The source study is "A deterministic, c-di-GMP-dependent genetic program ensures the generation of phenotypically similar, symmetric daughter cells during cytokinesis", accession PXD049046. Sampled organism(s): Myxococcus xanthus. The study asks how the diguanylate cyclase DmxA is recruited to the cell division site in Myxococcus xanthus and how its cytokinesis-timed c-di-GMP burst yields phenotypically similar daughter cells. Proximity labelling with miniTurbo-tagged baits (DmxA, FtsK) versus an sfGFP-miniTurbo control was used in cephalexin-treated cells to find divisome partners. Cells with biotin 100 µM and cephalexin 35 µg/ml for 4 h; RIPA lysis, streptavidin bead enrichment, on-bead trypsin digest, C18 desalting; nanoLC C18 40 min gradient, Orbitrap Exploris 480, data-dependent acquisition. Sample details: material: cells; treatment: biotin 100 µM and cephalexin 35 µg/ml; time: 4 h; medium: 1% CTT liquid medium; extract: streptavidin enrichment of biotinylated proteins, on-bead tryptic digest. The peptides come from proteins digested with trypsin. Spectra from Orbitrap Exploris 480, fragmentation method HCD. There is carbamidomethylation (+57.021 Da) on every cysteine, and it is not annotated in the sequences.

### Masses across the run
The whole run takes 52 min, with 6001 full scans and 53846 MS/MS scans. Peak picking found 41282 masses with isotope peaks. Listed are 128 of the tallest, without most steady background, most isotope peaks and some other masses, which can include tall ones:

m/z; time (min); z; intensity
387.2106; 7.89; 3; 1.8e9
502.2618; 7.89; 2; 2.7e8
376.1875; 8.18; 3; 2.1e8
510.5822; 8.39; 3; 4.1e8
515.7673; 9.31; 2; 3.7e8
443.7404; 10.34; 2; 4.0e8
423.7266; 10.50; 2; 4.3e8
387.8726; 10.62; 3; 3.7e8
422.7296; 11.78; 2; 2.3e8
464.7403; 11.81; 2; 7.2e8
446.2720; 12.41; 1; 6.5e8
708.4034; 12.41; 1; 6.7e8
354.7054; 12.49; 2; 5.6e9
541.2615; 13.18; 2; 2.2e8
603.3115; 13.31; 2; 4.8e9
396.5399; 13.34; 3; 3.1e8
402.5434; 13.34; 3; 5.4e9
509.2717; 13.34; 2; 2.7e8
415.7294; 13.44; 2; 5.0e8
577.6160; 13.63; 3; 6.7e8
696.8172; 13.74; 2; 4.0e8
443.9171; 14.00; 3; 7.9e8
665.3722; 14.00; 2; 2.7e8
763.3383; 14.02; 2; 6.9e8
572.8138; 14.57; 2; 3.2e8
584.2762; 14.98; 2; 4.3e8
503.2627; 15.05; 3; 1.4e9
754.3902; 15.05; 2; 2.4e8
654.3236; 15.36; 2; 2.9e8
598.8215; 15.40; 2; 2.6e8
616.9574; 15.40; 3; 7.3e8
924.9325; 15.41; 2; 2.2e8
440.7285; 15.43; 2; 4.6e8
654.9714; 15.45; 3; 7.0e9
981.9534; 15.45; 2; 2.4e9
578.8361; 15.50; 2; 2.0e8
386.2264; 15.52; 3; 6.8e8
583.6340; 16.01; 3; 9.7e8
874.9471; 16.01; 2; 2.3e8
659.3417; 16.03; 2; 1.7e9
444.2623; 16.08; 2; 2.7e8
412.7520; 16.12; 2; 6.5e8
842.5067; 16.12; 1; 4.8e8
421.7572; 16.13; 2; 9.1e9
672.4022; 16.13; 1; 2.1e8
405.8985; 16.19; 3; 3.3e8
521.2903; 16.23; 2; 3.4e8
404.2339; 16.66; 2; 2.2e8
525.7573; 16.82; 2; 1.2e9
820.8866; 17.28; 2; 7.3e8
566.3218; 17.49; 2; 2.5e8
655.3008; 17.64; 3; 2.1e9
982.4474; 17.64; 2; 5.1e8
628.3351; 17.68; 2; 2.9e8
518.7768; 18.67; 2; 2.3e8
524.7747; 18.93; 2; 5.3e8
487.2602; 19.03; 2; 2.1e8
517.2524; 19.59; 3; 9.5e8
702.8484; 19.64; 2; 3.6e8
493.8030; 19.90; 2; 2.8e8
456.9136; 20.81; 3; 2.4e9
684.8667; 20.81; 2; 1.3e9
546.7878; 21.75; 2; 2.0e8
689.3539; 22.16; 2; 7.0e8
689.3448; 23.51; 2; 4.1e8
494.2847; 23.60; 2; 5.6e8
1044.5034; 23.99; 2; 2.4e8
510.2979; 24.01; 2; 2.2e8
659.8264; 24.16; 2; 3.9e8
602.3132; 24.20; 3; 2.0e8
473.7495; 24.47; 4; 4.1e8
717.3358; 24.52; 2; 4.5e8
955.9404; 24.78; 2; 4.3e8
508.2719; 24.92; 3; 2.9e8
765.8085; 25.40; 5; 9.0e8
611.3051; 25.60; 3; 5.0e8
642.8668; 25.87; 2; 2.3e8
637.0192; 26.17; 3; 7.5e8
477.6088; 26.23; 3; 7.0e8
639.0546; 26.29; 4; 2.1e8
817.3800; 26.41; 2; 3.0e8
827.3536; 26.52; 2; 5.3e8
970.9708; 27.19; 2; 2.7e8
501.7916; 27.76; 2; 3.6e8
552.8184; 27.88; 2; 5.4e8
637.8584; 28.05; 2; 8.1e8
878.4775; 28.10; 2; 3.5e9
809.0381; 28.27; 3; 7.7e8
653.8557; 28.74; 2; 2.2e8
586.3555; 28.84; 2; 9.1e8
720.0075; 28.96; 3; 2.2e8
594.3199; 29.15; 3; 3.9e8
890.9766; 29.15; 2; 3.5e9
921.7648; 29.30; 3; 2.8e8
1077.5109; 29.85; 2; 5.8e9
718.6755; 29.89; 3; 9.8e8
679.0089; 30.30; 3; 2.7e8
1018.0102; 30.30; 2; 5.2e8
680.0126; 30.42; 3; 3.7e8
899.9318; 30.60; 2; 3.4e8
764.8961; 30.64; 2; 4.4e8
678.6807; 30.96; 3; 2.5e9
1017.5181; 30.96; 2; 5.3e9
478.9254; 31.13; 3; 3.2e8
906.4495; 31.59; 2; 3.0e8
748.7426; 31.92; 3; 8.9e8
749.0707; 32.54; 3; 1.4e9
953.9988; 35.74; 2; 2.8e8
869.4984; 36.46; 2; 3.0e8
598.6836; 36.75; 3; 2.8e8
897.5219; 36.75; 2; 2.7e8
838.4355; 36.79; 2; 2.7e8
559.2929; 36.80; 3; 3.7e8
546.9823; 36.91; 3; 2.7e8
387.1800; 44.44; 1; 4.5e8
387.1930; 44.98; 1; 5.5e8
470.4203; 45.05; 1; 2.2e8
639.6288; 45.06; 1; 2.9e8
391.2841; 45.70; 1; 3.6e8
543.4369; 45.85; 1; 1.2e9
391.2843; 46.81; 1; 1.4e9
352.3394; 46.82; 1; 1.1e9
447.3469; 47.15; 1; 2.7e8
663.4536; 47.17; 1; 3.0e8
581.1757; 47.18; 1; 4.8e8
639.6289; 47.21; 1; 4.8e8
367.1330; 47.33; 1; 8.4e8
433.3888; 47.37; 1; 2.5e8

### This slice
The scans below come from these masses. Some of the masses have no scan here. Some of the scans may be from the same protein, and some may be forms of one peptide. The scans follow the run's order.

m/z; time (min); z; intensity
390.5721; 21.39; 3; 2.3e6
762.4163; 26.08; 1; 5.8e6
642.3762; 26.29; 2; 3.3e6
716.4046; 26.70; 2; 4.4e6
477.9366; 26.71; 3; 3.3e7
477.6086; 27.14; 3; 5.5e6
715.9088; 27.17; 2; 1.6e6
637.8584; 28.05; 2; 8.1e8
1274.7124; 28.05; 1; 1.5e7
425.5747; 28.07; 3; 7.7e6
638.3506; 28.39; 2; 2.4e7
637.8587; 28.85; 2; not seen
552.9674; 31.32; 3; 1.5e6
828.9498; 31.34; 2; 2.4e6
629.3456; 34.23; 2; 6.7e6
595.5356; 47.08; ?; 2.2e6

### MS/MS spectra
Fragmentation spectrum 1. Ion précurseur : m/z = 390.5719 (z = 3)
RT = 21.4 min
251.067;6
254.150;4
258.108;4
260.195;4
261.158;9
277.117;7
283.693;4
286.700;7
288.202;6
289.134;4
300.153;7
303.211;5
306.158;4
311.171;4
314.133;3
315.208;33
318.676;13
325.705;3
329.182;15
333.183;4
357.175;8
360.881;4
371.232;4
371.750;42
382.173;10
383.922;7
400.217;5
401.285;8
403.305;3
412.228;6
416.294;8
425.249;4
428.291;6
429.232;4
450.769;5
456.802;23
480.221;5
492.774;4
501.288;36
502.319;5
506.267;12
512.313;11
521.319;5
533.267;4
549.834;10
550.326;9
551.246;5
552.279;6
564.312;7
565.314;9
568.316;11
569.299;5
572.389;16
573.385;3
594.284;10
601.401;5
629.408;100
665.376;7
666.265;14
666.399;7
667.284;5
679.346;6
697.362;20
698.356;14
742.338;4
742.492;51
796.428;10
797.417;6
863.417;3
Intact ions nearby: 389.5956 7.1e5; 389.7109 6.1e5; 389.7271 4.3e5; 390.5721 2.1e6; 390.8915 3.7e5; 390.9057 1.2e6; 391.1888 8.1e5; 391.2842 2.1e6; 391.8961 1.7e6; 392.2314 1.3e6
Peak labels:
* 258.108 = b3
* 286.700 = y5 2+
* 300.153 = EGI internal
* 303.211 = y2
* 315.208 = y6 2+
* 357.175 = GEGI internal
* 371.750 = y7 2+
* 416.294 = y3
* 428.291 = y8 2+
* 456.802 = y9 2+
* 512.313 = y10-H2O 2+
* 521.319 = y10 2+
* 549.834 = y11 2+
* 572.389 = y5
* 629.408 = y6
* 742.492 = y7
Proposed peptide: AGEGIIGGVLKR (confident)

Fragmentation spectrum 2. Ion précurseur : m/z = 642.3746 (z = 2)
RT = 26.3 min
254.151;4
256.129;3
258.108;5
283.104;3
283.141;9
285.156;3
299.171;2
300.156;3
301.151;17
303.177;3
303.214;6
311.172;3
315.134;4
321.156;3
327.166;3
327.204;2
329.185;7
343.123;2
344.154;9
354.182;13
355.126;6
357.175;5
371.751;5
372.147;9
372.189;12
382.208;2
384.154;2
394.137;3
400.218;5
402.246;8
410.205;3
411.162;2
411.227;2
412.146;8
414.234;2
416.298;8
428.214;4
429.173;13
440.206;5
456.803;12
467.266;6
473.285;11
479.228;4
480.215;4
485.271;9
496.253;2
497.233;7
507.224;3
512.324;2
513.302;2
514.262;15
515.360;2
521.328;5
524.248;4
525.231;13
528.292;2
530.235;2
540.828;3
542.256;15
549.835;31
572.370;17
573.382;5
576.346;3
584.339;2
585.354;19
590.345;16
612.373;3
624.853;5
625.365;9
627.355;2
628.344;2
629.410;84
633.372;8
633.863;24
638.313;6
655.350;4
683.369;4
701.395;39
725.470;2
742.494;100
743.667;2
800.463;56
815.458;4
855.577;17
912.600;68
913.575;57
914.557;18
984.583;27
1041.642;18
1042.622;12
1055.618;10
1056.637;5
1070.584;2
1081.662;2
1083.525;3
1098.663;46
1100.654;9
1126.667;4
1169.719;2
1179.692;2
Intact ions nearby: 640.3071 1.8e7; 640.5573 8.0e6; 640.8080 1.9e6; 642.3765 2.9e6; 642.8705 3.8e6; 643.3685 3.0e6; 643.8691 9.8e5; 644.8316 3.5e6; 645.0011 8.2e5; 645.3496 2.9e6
Against scan 1, this peptide measures about 114.04 Da heavier. The peaks in common include scan 1's y2, y3, y6, y7, y7 2+, y9 2+, y10 2+ and y11 2+.
Peak labels:
* 258.108 = AGE internal
* 300.156 = EGI internal
* 303.214 = y2
* 327.204 = IGGV internal
* 355.126 = b4-NH3
* 357.175 = GEGI internal
* 371.751 = y7 2+
* 411.162 = b5-H2O
* 412.146 = b5-NH3
* 416.298 = y3
* 429.173 = b5
* 456.803 = y9 2+
* 512.324 = y10-H2O 2+
* 514.262 = a6
* 521.328 = y10 2+
* 524.248 = b6-H2O
* 525.231 = b6-NH3
* 540.828 = y11-H2O 2+
* 542.256 = b6
* 549.835 = y11 2+
* 576.346 = y12-H2O 2+
* 585.354 = y12 2+
* 629.410 = y6
* 633.372 = precursor-H2O 2+
* 633.863 = precursor-NH3 2+
* 638.313 = b7-NH3
* 725.470 = y7-NH3
* 742.494 = y7
* 855.577 = y8
* 912.600 = y9
* 1041.642 = y10
* 1098.663 = y11
Proposed peptide: NAGEGIIGGVLKR (confident)

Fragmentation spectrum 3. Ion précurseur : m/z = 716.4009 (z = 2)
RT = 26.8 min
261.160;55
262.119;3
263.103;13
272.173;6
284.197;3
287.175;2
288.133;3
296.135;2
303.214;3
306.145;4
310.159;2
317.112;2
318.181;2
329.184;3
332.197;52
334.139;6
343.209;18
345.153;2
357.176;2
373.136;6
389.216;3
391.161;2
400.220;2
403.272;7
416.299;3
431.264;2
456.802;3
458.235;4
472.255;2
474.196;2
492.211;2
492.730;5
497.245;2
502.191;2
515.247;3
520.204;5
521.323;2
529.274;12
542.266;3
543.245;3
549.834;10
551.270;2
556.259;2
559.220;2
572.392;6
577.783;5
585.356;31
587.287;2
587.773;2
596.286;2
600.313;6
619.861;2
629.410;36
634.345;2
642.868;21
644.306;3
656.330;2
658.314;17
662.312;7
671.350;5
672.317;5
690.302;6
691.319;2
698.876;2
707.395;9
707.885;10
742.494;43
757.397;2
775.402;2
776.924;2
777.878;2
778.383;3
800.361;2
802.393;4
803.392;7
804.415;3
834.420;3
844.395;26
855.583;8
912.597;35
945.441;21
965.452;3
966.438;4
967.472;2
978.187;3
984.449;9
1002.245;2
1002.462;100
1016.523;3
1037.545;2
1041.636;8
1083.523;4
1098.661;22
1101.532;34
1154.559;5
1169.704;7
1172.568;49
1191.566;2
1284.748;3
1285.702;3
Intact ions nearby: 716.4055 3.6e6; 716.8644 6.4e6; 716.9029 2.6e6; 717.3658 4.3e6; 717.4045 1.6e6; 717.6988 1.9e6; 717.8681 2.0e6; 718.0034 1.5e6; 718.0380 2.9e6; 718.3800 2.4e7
Compared with scan 2, the neutral mass is about 148.05 Da heavier. Recurring here: that scan's y8, y9, y9 2+, y10, y10 2+, y11, y11 2+ and y12 2+. Moved by the same mass: that scan's b6 to 690.302 (b7 here).
Peak labels:
* 263.103 = b2
* 284.197 = GII internal
* 303.214 = y2
* 306.145 = a3
* 317.112 = b3-NH3
* 334.139 = b3
* 357.176 = GEGI internal
* 373.136 = N[Deamidated]AGE internal
* 391.161 = b4
* 416.299 = y3
* 456.802 = y9 2+
* 492.211 = a5
* 502.191 = b5-H2O
* 520.204 = b5
* 521.323 = y10 2+
* 549.834 = y11 2+
* 559.220 = b6-H2O
* 572.392 = y5
* 585.356 = y12 2+
* 629.410 = y6
* 634.345 = y13-NH3 2+
* 642.868 = y13 2+
* 662.312 = a7
* 690.302 = b7
* 707.395 = precursor-H2O 2+
* 707.885 = precursor-NH3 2+
* 742.494 = y7
* 775.402 = a8
* 803.392 = b8
* 855.583 = y8
* 912.597 = y9
* 1041.636 = y10
* 1098.661 = y11
* 1169.704 = y12
Proposed peptide: FN[Deamidated]AGEGIIGGVLKR (confident)

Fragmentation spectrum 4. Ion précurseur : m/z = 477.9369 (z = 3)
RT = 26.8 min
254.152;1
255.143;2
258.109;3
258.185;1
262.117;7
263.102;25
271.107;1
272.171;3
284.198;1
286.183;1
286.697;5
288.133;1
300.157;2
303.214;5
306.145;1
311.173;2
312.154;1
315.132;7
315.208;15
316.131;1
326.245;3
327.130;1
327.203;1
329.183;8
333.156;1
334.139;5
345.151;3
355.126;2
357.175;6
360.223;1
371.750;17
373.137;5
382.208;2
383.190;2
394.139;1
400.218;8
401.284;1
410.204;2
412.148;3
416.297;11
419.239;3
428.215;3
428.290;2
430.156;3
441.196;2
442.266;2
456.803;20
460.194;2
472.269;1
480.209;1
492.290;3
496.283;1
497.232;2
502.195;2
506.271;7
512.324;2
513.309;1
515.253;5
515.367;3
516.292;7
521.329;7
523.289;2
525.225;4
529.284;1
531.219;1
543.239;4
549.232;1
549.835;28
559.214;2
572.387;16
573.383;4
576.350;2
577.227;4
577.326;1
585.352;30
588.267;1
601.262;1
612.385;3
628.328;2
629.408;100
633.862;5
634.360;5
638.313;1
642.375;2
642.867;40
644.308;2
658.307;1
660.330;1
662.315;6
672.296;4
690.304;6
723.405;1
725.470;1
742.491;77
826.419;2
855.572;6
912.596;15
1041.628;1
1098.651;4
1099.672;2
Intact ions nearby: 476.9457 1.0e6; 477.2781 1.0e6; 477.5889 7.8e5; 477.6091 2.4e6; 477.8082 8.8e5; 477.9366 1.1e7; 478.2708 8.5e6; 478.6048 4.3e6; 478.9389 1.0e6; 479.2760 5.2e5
The same neutral mass as scan 3, at another charge and at about the same time. The peaks in common include scan 3's y9, y9 2+, y10, y10 2+, y11, y11 2+, y12 2+ and y13 2+.
Peak labels:
* 258.109 = AGE internal
* 258.185 = y4 2+
* 263.102 = b2
* 284.198 = GII internal
* 286.183 = y2-NH3
* 286.697 = y5 2+
* 300.157 = EGI internal
* 303.214 = y2
* 306.145 = a3
* 315.208 = y6 2+
* 316.131 = b3-H2O
* 327.203 = IGGV internal
* 334.139 = b3
* 357.175 = GEGI internal
* 371.750 = y7 2+
* 373.137 = N[Deamidated]AGE internal
* 416.297 = y3
* 428.290 = y8 2+
* 456.803 = y9 2+
* 502.195 = b5-H2O
* 512.324 = y10-H2O 2+
* 515.367 = y4
* 521.329 = y10 2+
* 549.232 = a6
* 549.835 = y11 2+
* 559.214 = b6-H2O
* 572.387 = y5
* 576.350 = y12-H2O 2+
* 577.227 = b6
* 585.352 = y12 2+
* 612.385 = y6-NH3
* 629.408 = y6
* 633.862 = y13-H2O 2+
* 634.360 = y13-NH3 2+
* 642.867 = y13 2+
* 662.315 = a7
* 672.296 = b7-H2O
* 690.304 = b7
* 725.470 = y7-NH3
* 742.491 = y7
* 855.572 = y8
* 912.596 = y9
* 1041.628 = y10
* 1098.651 = y11
Proposed peptide: FN[Deamidated]AGEGIIGGVLKR (confident)

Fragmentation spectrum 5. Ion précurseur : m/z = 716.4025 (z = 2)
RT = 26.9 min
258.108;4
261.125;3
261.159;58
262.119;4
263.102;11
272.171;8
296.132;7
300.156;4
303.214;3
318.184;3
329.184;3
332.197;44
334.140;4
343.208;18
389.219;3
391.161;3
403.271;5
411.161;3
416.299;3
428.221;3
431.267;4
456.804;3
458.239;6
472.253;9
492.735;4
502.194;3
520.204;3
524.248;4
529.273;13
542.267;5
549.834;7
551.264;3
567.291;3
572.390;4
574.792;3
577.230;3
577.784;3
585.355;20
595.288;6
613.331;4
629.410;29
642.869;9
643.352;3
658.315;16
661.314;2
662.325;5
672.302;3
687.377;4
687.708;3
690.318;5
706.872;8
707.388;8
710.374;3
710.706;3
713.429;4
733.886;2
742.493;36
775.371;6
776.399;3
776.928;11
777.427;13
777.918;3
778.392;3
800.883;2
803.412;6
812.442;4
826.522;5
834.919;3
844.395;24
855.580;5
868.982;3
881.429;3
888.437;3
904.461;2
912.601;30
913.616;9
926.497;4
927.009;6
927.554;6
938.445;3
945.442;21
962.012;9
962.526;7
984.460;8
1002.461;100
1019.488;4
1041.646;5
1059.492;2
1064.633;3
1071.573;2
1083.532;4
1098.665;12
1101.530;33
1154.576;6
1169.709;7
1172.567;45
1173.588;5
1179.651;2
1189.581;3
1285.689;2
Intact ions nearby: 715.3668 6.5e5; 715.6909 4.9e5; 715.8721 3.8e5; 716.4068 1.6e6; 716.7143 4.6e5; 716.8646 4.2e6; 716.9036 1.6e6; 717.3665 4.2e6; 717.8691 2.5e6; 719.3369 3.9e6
The same neutral mass as scan 4, at another charge and at about the same time. The peaks in common include scan 4's y8, y9, y9 2+, y10, y11, y11 2+, y12 2+ and y13 2+.
Peak labels:
* 258.108 = AGE internal
* 263.102 = b2
* 300.156 = EGI internal
* 303.214 = y2
* 334.140 = b3
* 391.161 = b4
* 416.299 = y3
* 456.804 = y9 2+
* 502.194 = b5-H2O
* 520.204 = b5
* 549.834 = y11 2+
* 572.390 = y5
* 577.230 = b6
* 585.355 = y12 2+
* 629.410 = y6
* 642.869 = y13 2+
* 672.302 = b7-H2O
* 690.318 = b7
* 742.493 = y7
* 855.580 = y8
* 912.601 = y9
* 1041.646 = y10
* 1098.665 = y11
* 1169.709 = y12
Proposed peptide: FN[Deamidated]AGEGIIGGVLKR (confident)

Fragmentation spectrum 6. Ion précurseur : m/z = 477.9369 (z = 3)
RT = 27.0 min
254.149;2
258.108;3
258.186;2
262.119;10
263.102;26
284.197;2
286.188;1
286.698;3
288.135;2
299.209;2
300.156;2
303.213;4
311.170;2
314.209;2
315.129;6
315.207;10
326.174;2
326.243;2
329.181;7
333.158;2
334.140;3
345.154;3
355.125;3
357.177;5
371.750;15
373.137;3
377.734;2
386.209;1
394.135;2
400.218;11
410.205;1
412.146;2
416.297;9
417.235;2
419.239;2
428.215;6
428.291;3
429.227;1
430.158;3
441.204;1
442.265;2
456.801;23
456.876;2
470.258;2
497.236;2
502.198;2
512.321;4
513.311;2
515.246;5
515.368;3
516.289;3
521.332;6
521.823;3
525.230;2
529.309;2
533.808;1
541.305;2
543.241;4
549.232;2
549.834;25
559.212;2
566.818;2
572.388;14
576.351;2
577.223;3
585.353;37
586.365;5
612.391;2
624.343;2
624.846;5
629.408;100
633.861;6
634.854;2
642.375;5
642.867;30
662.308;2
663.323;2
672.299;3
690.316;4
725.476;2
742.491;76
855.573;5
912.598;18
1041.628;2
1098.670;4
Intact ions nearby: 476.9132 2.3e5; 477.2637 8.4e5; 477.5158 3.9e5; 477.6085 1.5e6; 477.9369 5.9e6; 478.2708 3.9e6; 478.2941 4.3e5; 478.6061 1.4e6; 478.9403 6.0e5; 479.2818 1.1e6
The same precursor as scan 4 and at about the same time. Shared peaks include scan 4's y8 2+, y9, y9 2+, y10, y11, y11 2+, y12 2+ and y13 2+.
Peak labels:
* 258.108 = AGE internal
* 258.186 = y4 2+
* 263.102 = b2
* 284.197 = GII internal
* 286.188 = y2-NH3
* 286.698 = y5 2+
* 300.156 = EGI internal
* 303.213 = y2
* 315.129 = AGEG internal
* 315.207 = y6 2+
* 334.140 = b3
* 357.177 = GEGI internal
* 371.750 = y7 2+
* 373.137 = N[Deamidated]AGE internal
* 416.297 = y3
* 428.291 = y8 2+
* 456.801 = y9 2+
* 502.198 = b5-H2O
* 512.321 = y10-H2O 2+
* 515.368 = y4
* 549.232 = a6
* 549.834 = y11 2+
* 559.212 = b6-H2O
* 572.388 = y5
* 576.351 = y12-H2O 2+
* 577.223 = b6
* 585.353 = y12 2+
* 629.408 = y6
* 633.861 = y13-H2O 2+
* 642.867 = y13 2+
* 662.308 = a7
* 672.299 = b7-H2O
* 690.316 = b7
* 725.476 = y7-NH3
* 742.491 = y7
* 855.573 = y8
* 912.598 = y9
* 1041.628 = y10
* 1098.670 = y11
Proposed peptide: FN[Deamidated]AGEGIIGGVLKR (confident)

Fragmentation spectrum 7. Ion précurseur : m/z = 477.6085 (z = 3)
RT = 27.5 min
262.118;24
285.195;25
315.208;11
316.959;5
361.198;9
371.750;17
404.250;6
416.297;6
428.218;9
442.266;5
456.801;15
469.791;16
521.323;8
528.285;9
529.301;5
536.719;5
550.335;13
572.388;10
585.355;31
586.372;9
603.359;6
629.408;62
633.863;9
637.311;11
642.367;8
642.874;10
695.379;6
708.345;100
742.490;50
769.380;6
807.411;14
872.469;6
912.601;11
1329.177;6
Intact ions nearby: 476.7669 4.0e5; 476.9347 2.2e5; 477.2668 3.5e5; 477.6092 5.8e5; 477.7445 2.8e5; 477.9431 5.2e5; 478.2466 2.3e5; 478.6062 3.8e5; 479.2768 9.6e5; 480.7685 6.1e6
Compared with scan 3, the neutral mass is about 0.98 Da lighter. The peaks in common include that scan's y3, y5, y6, y7, y9, y9 2+, y10 2+ and y12 2+. Shifted by that mass: that scan's b2 to 262.118.
Peak labels:
* 262.118 = b2
* 315.208 = y6 2+
* 371.750 = y7 2+
* 416.297 = y3
* 456.801 = y9 2+
* 521.323 = y10 2+
* 572.388 = y5
* 585.355 = y12 2+
* 629.408 = y6
* 633.863 = y13-NH3 2+
* 742.490 = y7
* 912.601 = y9
Proposed peptide: FNAGEGIIGGVLKR (confident)

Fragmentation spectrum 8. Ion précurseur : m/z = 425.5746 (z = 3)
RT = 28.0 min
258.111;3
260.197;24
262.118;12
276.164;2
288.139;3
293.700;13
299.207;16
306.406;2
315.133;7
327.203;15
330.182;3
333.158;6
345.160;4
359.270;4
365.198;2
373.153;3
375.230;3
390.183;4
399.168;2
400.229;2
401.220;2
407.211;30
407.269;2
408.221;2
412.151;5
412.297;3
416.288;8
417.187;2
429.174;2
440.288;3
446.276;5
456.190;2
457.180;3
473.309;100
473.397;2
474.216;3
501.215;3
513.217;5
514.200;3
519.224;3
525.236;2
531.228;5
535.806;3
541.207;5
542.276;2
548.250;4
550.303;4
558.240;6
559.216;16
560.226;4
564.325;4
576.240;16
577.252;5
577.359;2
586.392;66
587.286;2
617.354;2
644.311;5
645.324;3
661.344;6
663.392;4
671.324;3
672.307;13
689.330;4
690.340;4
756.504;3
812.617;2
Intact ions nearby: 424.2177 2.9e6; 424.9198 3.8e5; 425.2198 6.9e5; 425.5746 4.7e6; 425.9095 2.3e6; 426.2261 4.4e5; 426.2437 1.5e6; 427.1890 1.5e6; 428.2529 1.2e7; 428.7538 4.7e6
Compared with scan 7, this peptide measures about 156.10 Da lighter. Recurring here: that scan's b2. Shifted by that mass, divided by the ion's charge: scan 7's y3 to 260.197 (y2 here), y5 to 416.288 (y4 here), y6 to 473.309 (y5 here), y7 to 586.392 (y6 here), y7 2+ to 293.700 (y6 2+ here).
Peak labels:
* 258.111 = AGE internal
* 260.197 = y2
* 262.118 = b2
* 293.700 = y6 2+
* 327.203 = IGGV internal
* 333.158 = b3
* 359.270 = y3
* 373.153 = b4-NH3
* 390.183 = b4
* 416.288 = y4
* 473.309 = y5
* 501.215 = b5-H2O
* 519.224 = b5
* 548.250 = a6
* 558.240 = b6-H2O
* 559.216 = b6-NH3
* 564.325 = y12 2+
* 576.240 = b6
* 586.392 = y6
* 671.324 = b7-H2O
* 672.307 = b7-NH3
* 689.330 = b7
* 756.504 = y8
Proposed peptide: FNAGEGIIGGVLK (confident)

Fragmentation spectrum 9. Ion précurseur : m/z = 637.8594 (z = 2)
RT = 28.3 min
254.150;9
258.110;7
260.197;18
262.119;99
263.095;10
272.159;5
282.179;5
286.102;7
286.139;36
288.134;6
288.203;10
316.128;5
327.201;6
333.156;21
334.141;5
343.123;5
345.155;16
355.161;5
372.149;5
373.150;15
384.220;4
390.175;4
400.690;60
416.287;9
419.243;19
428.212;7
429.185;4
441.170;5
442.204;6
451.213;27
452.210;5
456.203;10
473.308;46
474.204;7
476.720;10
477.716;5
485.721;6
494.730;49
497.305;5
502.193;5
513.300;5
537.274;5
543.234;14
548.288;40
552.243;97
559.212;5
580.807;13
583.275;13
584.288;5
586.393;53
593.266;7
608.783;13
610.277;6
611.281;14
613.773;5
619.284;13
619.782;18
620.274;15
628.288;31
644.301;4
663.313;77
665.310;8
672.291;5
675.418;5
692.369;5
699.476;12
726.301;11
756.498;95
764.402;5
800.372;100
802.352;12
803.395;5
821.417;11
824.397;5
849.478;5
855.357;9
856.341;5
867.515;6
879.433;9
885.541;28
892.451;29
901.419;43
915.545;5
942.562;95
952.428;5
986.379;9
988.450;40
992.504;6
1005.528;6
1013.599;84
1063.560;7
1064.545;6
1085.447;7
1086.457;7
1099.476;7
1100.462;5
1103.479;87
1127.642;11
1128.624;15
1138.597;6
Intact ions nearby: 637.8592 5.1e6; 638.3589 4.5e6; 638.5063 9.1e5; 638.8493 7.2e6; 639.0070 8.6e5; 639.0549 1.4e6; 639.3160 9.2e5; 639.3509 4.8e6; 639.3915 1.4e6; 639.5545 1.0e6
Same neutral mass as scan 8, at another charge and at about the same time. Shared peaks include scan 8's b2, b3, b4, y2, y4, y5, y6 and y8.
Peak labels:
* 258.110 = AGE internal
* 260.197 = y2
* 262.119 = b2
* 316.128 = b3-NH3
* 327.201 = IGGV internal
* 333.156 = b3
* 372.149 = NAGE internal
* 373.150 = b4-NH3
* 390.175 = b4
* 416.287 = y4
* 473.308 = y5
* 502.193 = b5-NH3
* 559.212 = b6-NH3
* 586.393 = y6
* 699.476 = y7
* 756.498 = y8
* 885.541 = y9
* 942.562 = y10
* 1013.599 = y11
* 1127.642 = y12
Proposed peptide: FNAGEGIIGGVLK (confident)

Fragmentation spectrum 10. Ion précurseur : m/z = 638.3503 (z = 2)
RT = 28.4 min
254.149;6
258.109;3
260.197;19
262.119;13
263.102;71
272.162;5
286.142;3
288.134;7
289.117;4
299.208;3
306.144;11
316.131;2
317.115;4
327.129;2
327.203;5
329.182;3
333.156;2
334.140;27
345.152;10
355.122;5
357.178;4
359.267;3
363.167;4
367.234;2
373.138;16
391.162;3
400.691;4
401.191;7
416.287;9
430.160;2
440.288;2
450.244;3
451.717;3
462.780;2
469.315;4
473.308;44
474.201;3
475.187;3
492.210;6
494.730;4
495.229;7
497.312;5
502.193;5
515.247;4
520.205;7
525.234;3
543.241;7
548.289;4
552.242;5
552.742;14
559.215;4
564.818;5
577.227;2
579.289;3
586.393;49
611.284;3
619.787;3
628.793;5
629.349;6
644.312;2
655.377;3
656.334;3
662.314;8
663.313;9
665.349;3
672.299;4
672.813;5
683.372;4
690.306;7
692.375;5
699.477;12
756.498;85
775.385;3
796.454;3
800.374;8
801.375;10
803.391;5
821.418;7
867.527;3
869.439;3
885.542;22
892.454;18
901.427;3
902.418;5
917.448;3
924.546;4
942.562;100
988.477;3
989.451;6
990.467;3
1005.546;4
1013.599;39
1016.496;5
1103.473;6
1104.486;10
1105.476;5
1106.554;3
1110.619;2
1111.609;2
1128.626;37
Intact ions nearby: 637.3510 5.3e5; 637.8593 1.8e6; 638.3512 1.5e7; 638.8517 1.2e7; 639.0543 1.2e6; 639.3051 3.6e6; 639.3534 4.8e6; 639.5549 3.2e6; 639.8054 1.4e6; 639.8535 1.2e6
Relative to scan 9, the neutral mass is about 0.98 Da heavier. Recurring here: that scan's y4, y5, y6, y7, y8, y9, y10 and y11. Shifted by that mass: scan 9's b2 to 263.102, b3 to 334.140, b4 to 391.162, y12 to 1128.626.
Peak labels:
* 258.109 = AGE internal
* 260.197 = y2
* 263.102 = b2
* 306.144 = a3
* 316.131 = b3-H2O
* 317.115 = b3-NH3
* 327.203 = IGGV internal
* 334.140 = b3
* 357.178 = GEGI internal
* 359.267 = y3
* 363.167 = a4
* 373.138 = N[Deamidated]AGE internal
* 391.162 = b4
* 416.287 = y4
* 462.780 = y10-H2O 2+
* 473.308 = y5
* 492.210 = a5
* 502.193 = b5-H2O
* 520.205 = b5
* 559.215 = b6-H2O
* 564.818 = y12 2+
* 577.227 = b6
* 586.393 = y6
* 629.349 = precursor-H2O 2+
* 662.314 = a7
* 672.299 = b7-H2O
* 690.306 = b7
* 699.477 = y7
* 756.498 = y8
* 803.391 = b8
* 867.527 = y9-H2O
* 885.542 = y9
* 924.546 = y10-H2O
* 942.562 = y10
* 1013.599 = y11
* 1016.496 = b11
* 1110.619 = y12-H2O
* 1111.609 = y12-NH3
* 1128.626 = y12
Proposed peptide: FN[Deamidated]AGEGIIGGVLK (confident)

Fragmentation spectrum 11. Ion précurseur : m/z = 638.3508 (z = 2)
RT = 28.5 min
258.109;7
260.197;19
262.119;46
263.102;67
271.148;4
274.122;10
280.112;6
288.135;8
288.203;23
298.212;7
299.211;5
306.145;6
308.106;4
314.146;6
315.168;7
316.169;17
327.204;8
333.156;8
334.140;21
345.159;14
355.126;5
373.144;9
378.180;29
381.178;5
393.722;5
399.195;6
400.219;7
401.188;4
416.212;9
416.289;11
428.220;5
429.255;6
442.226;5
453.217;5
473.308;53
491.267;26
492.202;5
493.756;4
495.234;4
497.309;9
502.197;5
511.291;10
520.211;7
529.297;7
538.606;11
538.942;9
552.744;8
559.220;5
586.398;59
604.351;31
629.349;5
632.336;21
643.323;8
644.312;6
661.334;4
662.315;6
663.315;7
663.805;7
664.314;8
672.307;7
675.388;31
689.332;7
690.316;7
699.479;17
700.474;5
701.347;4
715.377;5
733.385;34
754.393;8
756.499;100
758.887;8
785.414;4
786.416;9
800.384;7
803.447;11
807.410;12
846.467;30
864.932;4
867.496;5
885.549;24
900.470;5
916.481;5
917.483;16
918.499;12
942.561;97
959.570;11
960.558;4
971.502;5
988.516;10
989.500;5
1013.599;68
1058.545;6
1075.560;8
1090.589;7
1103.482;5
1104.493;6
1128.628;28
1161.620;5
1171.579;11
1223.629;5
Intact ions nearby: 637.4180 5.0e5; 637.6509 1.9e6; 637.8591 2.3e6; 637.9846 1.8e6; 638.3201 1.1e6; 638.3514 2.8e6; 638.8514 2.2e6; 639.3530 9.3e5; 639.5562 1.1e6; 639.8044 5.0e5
Same precursor as scan 10 and at about the same time. Shared peaks include that scan's y5, y6, y7, y8, y9, y10, y11 and y12.
Peak labels:
* 258.109 = AGE internal
* 260.197 = y2
* 263.102 = b2
* 306.145 = a3
* 327.204 = IGGV internal
* 334.140 = b3
* 416.289 = y4
* 473.308 = y5
* 502.197 = b5-H2O
* 520.211 = b5
* 559.220 = b6-H2O
* 586.398 = y6
* 629.349 = precursor-H2O 2+
* 662.315 = a7
* 672.307 = b7-H2O
* 690.316 = b7
* 699.479 = y7
* 756.499 = y8
* 885.549 = y9
* 942.561 = y10
* 1013.599 = y11
* 1128.628 = y12
Proposed peptide: FN[Deamidated]AGEGIIGGVLK (confident)

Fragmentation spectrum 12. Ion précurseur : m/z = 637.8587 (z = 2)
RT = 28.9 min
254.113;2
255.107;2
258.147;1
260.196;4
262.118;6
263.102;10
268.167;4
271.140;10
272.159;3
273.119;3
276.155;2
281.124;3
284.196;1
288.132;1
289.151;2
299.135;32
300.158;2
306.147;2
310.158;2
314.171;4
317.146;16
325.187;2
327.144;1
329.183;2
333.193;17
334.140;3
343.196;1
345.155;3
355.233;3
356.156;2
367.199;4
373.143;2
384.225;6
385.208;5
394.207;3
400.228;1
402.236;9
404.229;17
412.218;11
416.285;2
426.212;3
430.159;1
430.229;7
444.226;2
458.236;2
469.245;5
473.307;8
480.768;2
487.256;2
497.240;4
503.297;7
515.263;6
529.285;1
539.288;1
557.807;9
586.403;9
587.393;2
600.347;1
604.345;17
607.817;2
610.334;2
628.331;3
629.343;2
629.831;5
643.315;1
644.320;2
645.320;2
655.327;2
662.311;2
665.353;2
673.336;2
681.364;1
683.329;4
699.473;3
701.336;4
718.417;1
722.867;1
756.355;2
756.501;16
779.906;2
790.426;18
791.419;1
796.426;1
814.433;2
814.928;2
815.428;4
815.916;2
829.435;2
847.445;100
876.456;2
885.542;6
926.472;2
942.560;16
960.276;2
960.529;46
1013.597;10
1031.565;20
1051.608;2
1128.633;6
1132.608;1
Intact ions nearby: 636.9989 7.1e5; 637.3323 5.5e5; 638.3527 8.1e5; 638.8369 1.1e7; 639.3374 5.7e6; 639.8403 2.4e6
The same neutral mass as scan 8, in a different charge state. Recurring here: that scan's b2, y2, y4, y5 and y8.
Peak labels:
* 260.196 = y2
* 262.118 = b2
* 416.285 = y4
* 473.307 = y5
* 629.343 = precursor-NH3 2+
* 699.473 = y7
* 756.501 = y8
* 885.542 = y9
* 942.560 = y10
* 1013.597 = y11
Proposed peptide: FNAGEGIIGGVLK (probable)

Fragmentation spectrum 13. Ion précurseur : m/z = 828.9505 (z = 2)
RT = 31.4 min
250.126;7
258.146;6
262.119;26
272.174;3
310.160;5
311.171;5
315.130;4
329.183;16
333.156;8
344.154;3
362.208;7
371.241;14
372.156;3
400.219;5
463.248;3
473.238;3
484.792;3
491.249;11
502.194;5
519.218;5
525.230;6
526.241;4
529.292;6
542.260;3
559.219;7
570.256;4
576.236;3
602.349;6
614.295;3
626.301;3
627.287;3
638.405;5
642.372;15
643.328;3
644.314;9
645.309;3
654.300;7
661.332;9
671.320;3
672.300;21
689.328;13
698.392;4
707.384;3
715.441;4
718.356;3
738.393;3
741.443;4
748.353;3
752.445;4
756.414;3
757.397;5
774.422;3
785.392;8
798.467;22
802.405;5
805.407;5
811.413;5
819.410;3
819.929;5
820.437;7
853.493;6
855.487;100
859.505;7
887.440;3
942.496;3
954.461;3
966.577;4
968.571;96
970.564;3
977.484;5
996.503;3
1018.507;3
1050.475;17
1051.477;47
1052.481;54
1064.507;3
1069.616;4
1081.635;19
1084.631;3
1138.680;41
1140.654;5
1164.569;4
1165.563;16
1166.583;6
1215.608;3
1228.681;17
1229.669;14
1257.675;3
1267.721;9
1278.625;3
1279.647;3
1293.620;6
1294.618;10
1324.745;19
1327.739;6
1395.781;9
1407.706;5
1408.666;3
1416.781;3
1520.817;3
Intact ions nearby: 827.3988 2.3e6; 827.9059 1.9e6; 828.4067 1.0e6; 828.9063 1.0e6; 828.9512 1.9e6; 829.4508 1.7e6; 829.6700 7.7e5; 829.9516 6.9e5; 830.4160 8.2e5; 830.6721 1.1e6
Relative to scan 7, the neutral mass is about 226.08 Da heavier. Shared peaks include that scan's b2. Moved by the same mass, divided by the ion's charge: that scan's y3 to 642.372, y5 to 798.467, y6 to 855.487, y7 to 968.571, y7 2+ to 484.792.
Peak labels:
* 262.119 = b2
* 315.130 = AGEG internal
* 333.156 = b3
* 484.792 = y7 2+
* 502.194 = b5-NH3
* 519.218 = b5
* 529.292 = y2
* 559.219 = b6-NH3
* 576.236 = b6
* 642.372 = y3
* 661.332 = a7
* 671.320 = b7-H2O
* 672.300 = b7-NH3
* 689.328 = b7
* 698.392 = y12 2+
* 741.443 = y4
* 785.392 = b8-NH3
* 798.467 = y5
* 802.405 = b8
* 820.437 = precursor-NH3 2+
* 855.487 = y6
* 968.571 = y7
* 1138.680 = y9
* 1267.721 = y10
* 1324.745 = y11
* 1395.781 = y12
Proposed peptide: FNAGEGIIGGVLK[Biotin]R (probable)

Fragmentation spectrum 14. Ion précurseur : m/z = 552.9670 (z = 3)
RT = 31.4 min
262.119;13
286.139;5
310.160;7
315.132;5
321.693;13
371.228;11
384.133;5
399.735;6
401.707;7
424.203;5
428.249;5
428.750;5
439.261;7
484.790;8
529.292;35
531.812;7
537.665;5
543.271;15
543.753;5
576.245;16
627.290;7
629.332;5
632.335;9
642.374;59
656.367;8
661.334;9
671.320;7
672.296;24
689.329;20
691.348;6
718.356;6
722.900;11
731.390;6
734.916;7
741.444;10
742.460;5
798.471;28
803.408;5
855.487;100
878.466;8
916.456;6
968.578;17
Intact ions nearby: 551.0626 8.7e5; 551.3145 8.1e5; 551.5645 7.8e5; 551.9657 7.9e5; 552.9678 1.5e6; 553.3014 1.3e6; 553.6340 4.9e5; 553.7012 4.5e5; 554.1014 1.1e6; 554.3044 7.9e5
Same neutral mass as scan 13, in a different charge state and at about the same time. Recurring here: scan 13's b7, y2, y3, y4, y5, y6, y7 and y7 2+.
Peak labels:
* 262.119 = b2
* 315.132 = AGEG internal
* 321.693 = y3 2+
* 371.228 = y4 2+
* 399.735 = y5 2+
* 428.249 = y6 2+
* 428.750 = y6 2+ iso1
* 484.790 = y7 2+
* 529.292 = y2
* 576.245 = b6
* 642.374 = y3
* 661.334 = a7
* 671.320 = b7-H2O
* 672.296 = b7-NH3
* 689.329 = b7
* 741.444 = y4
* 798.471 = y5
* 855.487 = y6
* 916.456 = b10
* 968.578 = y7
Proposed peptide: FNAGEGIIGGVLK[Biotin]R (probable)

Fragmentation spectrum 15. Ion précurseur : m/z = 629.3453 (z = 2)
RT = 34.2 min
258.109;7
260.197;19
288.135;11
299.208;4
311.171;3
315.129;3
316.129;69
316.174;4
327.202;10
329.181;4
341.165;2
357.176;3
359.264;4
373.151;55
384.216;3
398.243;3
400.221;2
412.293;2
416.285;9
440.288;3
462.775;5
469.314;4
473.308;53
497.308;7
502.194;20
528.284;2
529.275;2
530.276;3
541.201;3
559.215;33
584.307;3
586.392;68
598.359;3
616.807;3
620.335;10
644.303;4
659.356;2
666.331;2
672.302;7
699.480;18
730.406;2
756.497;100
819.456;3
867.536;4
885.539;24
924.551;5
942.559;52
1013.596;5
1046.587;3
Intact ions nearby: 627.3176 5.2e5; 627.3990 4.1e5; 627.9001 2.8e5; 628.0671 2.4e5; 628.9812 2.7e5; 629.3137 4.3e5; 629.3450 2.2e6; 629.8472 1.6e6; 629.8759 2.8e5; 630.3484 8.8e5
Compared with scan 8, the neutral mass is about 17.03 Da lighter. Recurring here: that scan's y2, y3, y4, y5, y6 and y8. Moved by the same mass: scan 8's b3 to 316.129, b4 to 373.151, b5 to 502.194, b6 to 559.215, b7 to 672.302.
Peak labels:
* 258.109 = AGE internal
* 260.197 = y2
* 288.135 = a3
* 315.129 = AGEG internal
* 316.129 = b3
* 327.202 = IGGV internal
* 357.176 = GEGI internal
* 359.264 = y3
* 373.151 = b4
* 416.285 = y4
* 462.775 = y10-H2O 2+
* 473.308 = y5
* 502.194 = b5
* 541.201 = b6-H2O
* 559.215 = b6
* 586.392 = y6
* 620.335 = precursor-H2O 2+
* 644.303 = a7
* 672.302 = b7
* 699.480 = y7
* 756.497 = y8
* 867.536 = y9-H2O
* 885.539 = y9
* 924.551 = y10-H2O
* 942.559 = y10
* 1013.596 = y11
Proposed peptide: FN[Ammonia-loss]AGEGIIGGVLK (likely)

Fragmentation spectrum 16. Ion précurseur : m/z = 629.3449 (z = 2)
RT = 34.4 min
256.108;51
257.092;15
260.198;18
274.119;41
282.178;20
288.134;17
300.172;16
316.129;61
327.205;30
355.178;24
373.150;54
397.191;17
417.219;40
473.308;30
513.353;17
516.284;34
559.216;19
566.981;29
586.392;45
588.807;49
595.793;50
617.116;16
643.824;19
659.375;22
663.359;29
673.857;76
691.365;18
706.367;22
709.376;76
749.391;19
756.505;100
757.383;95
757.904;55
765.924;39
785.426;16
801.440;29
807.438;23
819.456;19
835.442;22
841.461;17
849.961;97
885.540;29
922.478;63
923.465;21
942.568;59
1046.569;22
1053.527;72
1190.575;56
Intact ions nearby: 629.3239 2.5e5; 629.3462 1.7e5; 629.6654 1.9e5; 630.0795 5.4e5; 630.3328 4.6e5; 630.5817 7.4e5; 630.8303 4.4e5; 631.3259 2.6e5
Relative to scan 8, this peptide measures about 17.03 Da lighter. Shared peaks include that scan's y2, y5, y6 and y8. Shifted by that mass: that scan's b3 to 316.129, b4 to 373.150, b6 to 559.216.
Peak labels:
* 260.198 = y2
* 288.134 = a3
* 316.129 = b3
* 327.205 = IGGV internal
* 373.150 = b4
* 473.308 = y5
* 559.216 = b6
* 586.392 = y6
* 756.505 = y8
* 885.540 = y9
* 942.568 = y10
Proposed peptide: FN[Ammonia-loss]AGEGIIGGVLK (likely)

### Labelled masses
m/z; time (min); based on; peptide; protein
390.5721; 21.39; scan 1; AGEGIIGGVLKR; diguanylate cyclase (Q1D632)
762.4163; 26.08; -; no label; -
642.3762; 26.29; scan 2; NAGEGIIGGVLKR; diguanylate cyclase (Q1D632)
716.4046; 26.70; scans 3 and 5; FN[Deamidated]AGEGIIGGVLKR; diguanylate cyclase (Q1D632)
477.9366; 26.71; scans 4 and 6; FN[Deamidated]AGEGIIGGVLKR; diguanylate cyclase (Q1D632)
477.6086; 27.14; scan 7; FNAGEGIIGGVLKR; diguanylate cyclase (Q1D632)
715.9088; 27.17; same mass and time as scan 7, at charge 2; FNAGEGIIGGVLKR; diguanylate cyclase (Q1D632)
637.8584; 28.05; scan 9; FNAGEGIIGGVLK; diguanylate cyclase (Q1D632)
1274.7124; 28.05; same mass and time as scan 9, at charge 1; FNAGEGIIGGVLK; diguanylate cyclase (Q1D632)
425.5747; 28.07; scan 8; FNAGEGIIGGVLK; diguanylate cyclase (Q1D632)
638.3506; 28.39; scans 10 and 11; FN[Deamidated]AGEGIIGGVLK; diguanylate cyclase (Q1D632)
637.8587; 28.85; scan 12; FNAGEGIIGGVLK; diguanylate cyclase (Q1D632)
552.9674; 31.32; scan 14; FNAGEGIIGGVLK[Biotin]R; diguanylate cyclase (Q1D632)
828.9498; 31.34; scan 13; FNAGEGIIGGVLK[Biotin]R; diguanylate cyclase (Q1D632)
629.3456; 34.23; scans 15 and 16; FN[Ammonia-loss]AGEGIIGGVLK (uncertain); diguanylate cyclase (Q1D632), if the peptide is right
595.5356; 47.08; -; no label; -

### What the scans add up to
- Scans 1, 2, 3, 4, 5, 6, 7, 8, 9, 10, 11, 12, 13 and 14: 4 peptides of diguanylate cyclase (MXAN_3705, Q1D632). These scans cover residues 261-274 of its 710 residues. Scans 15 and 16 may belong here too.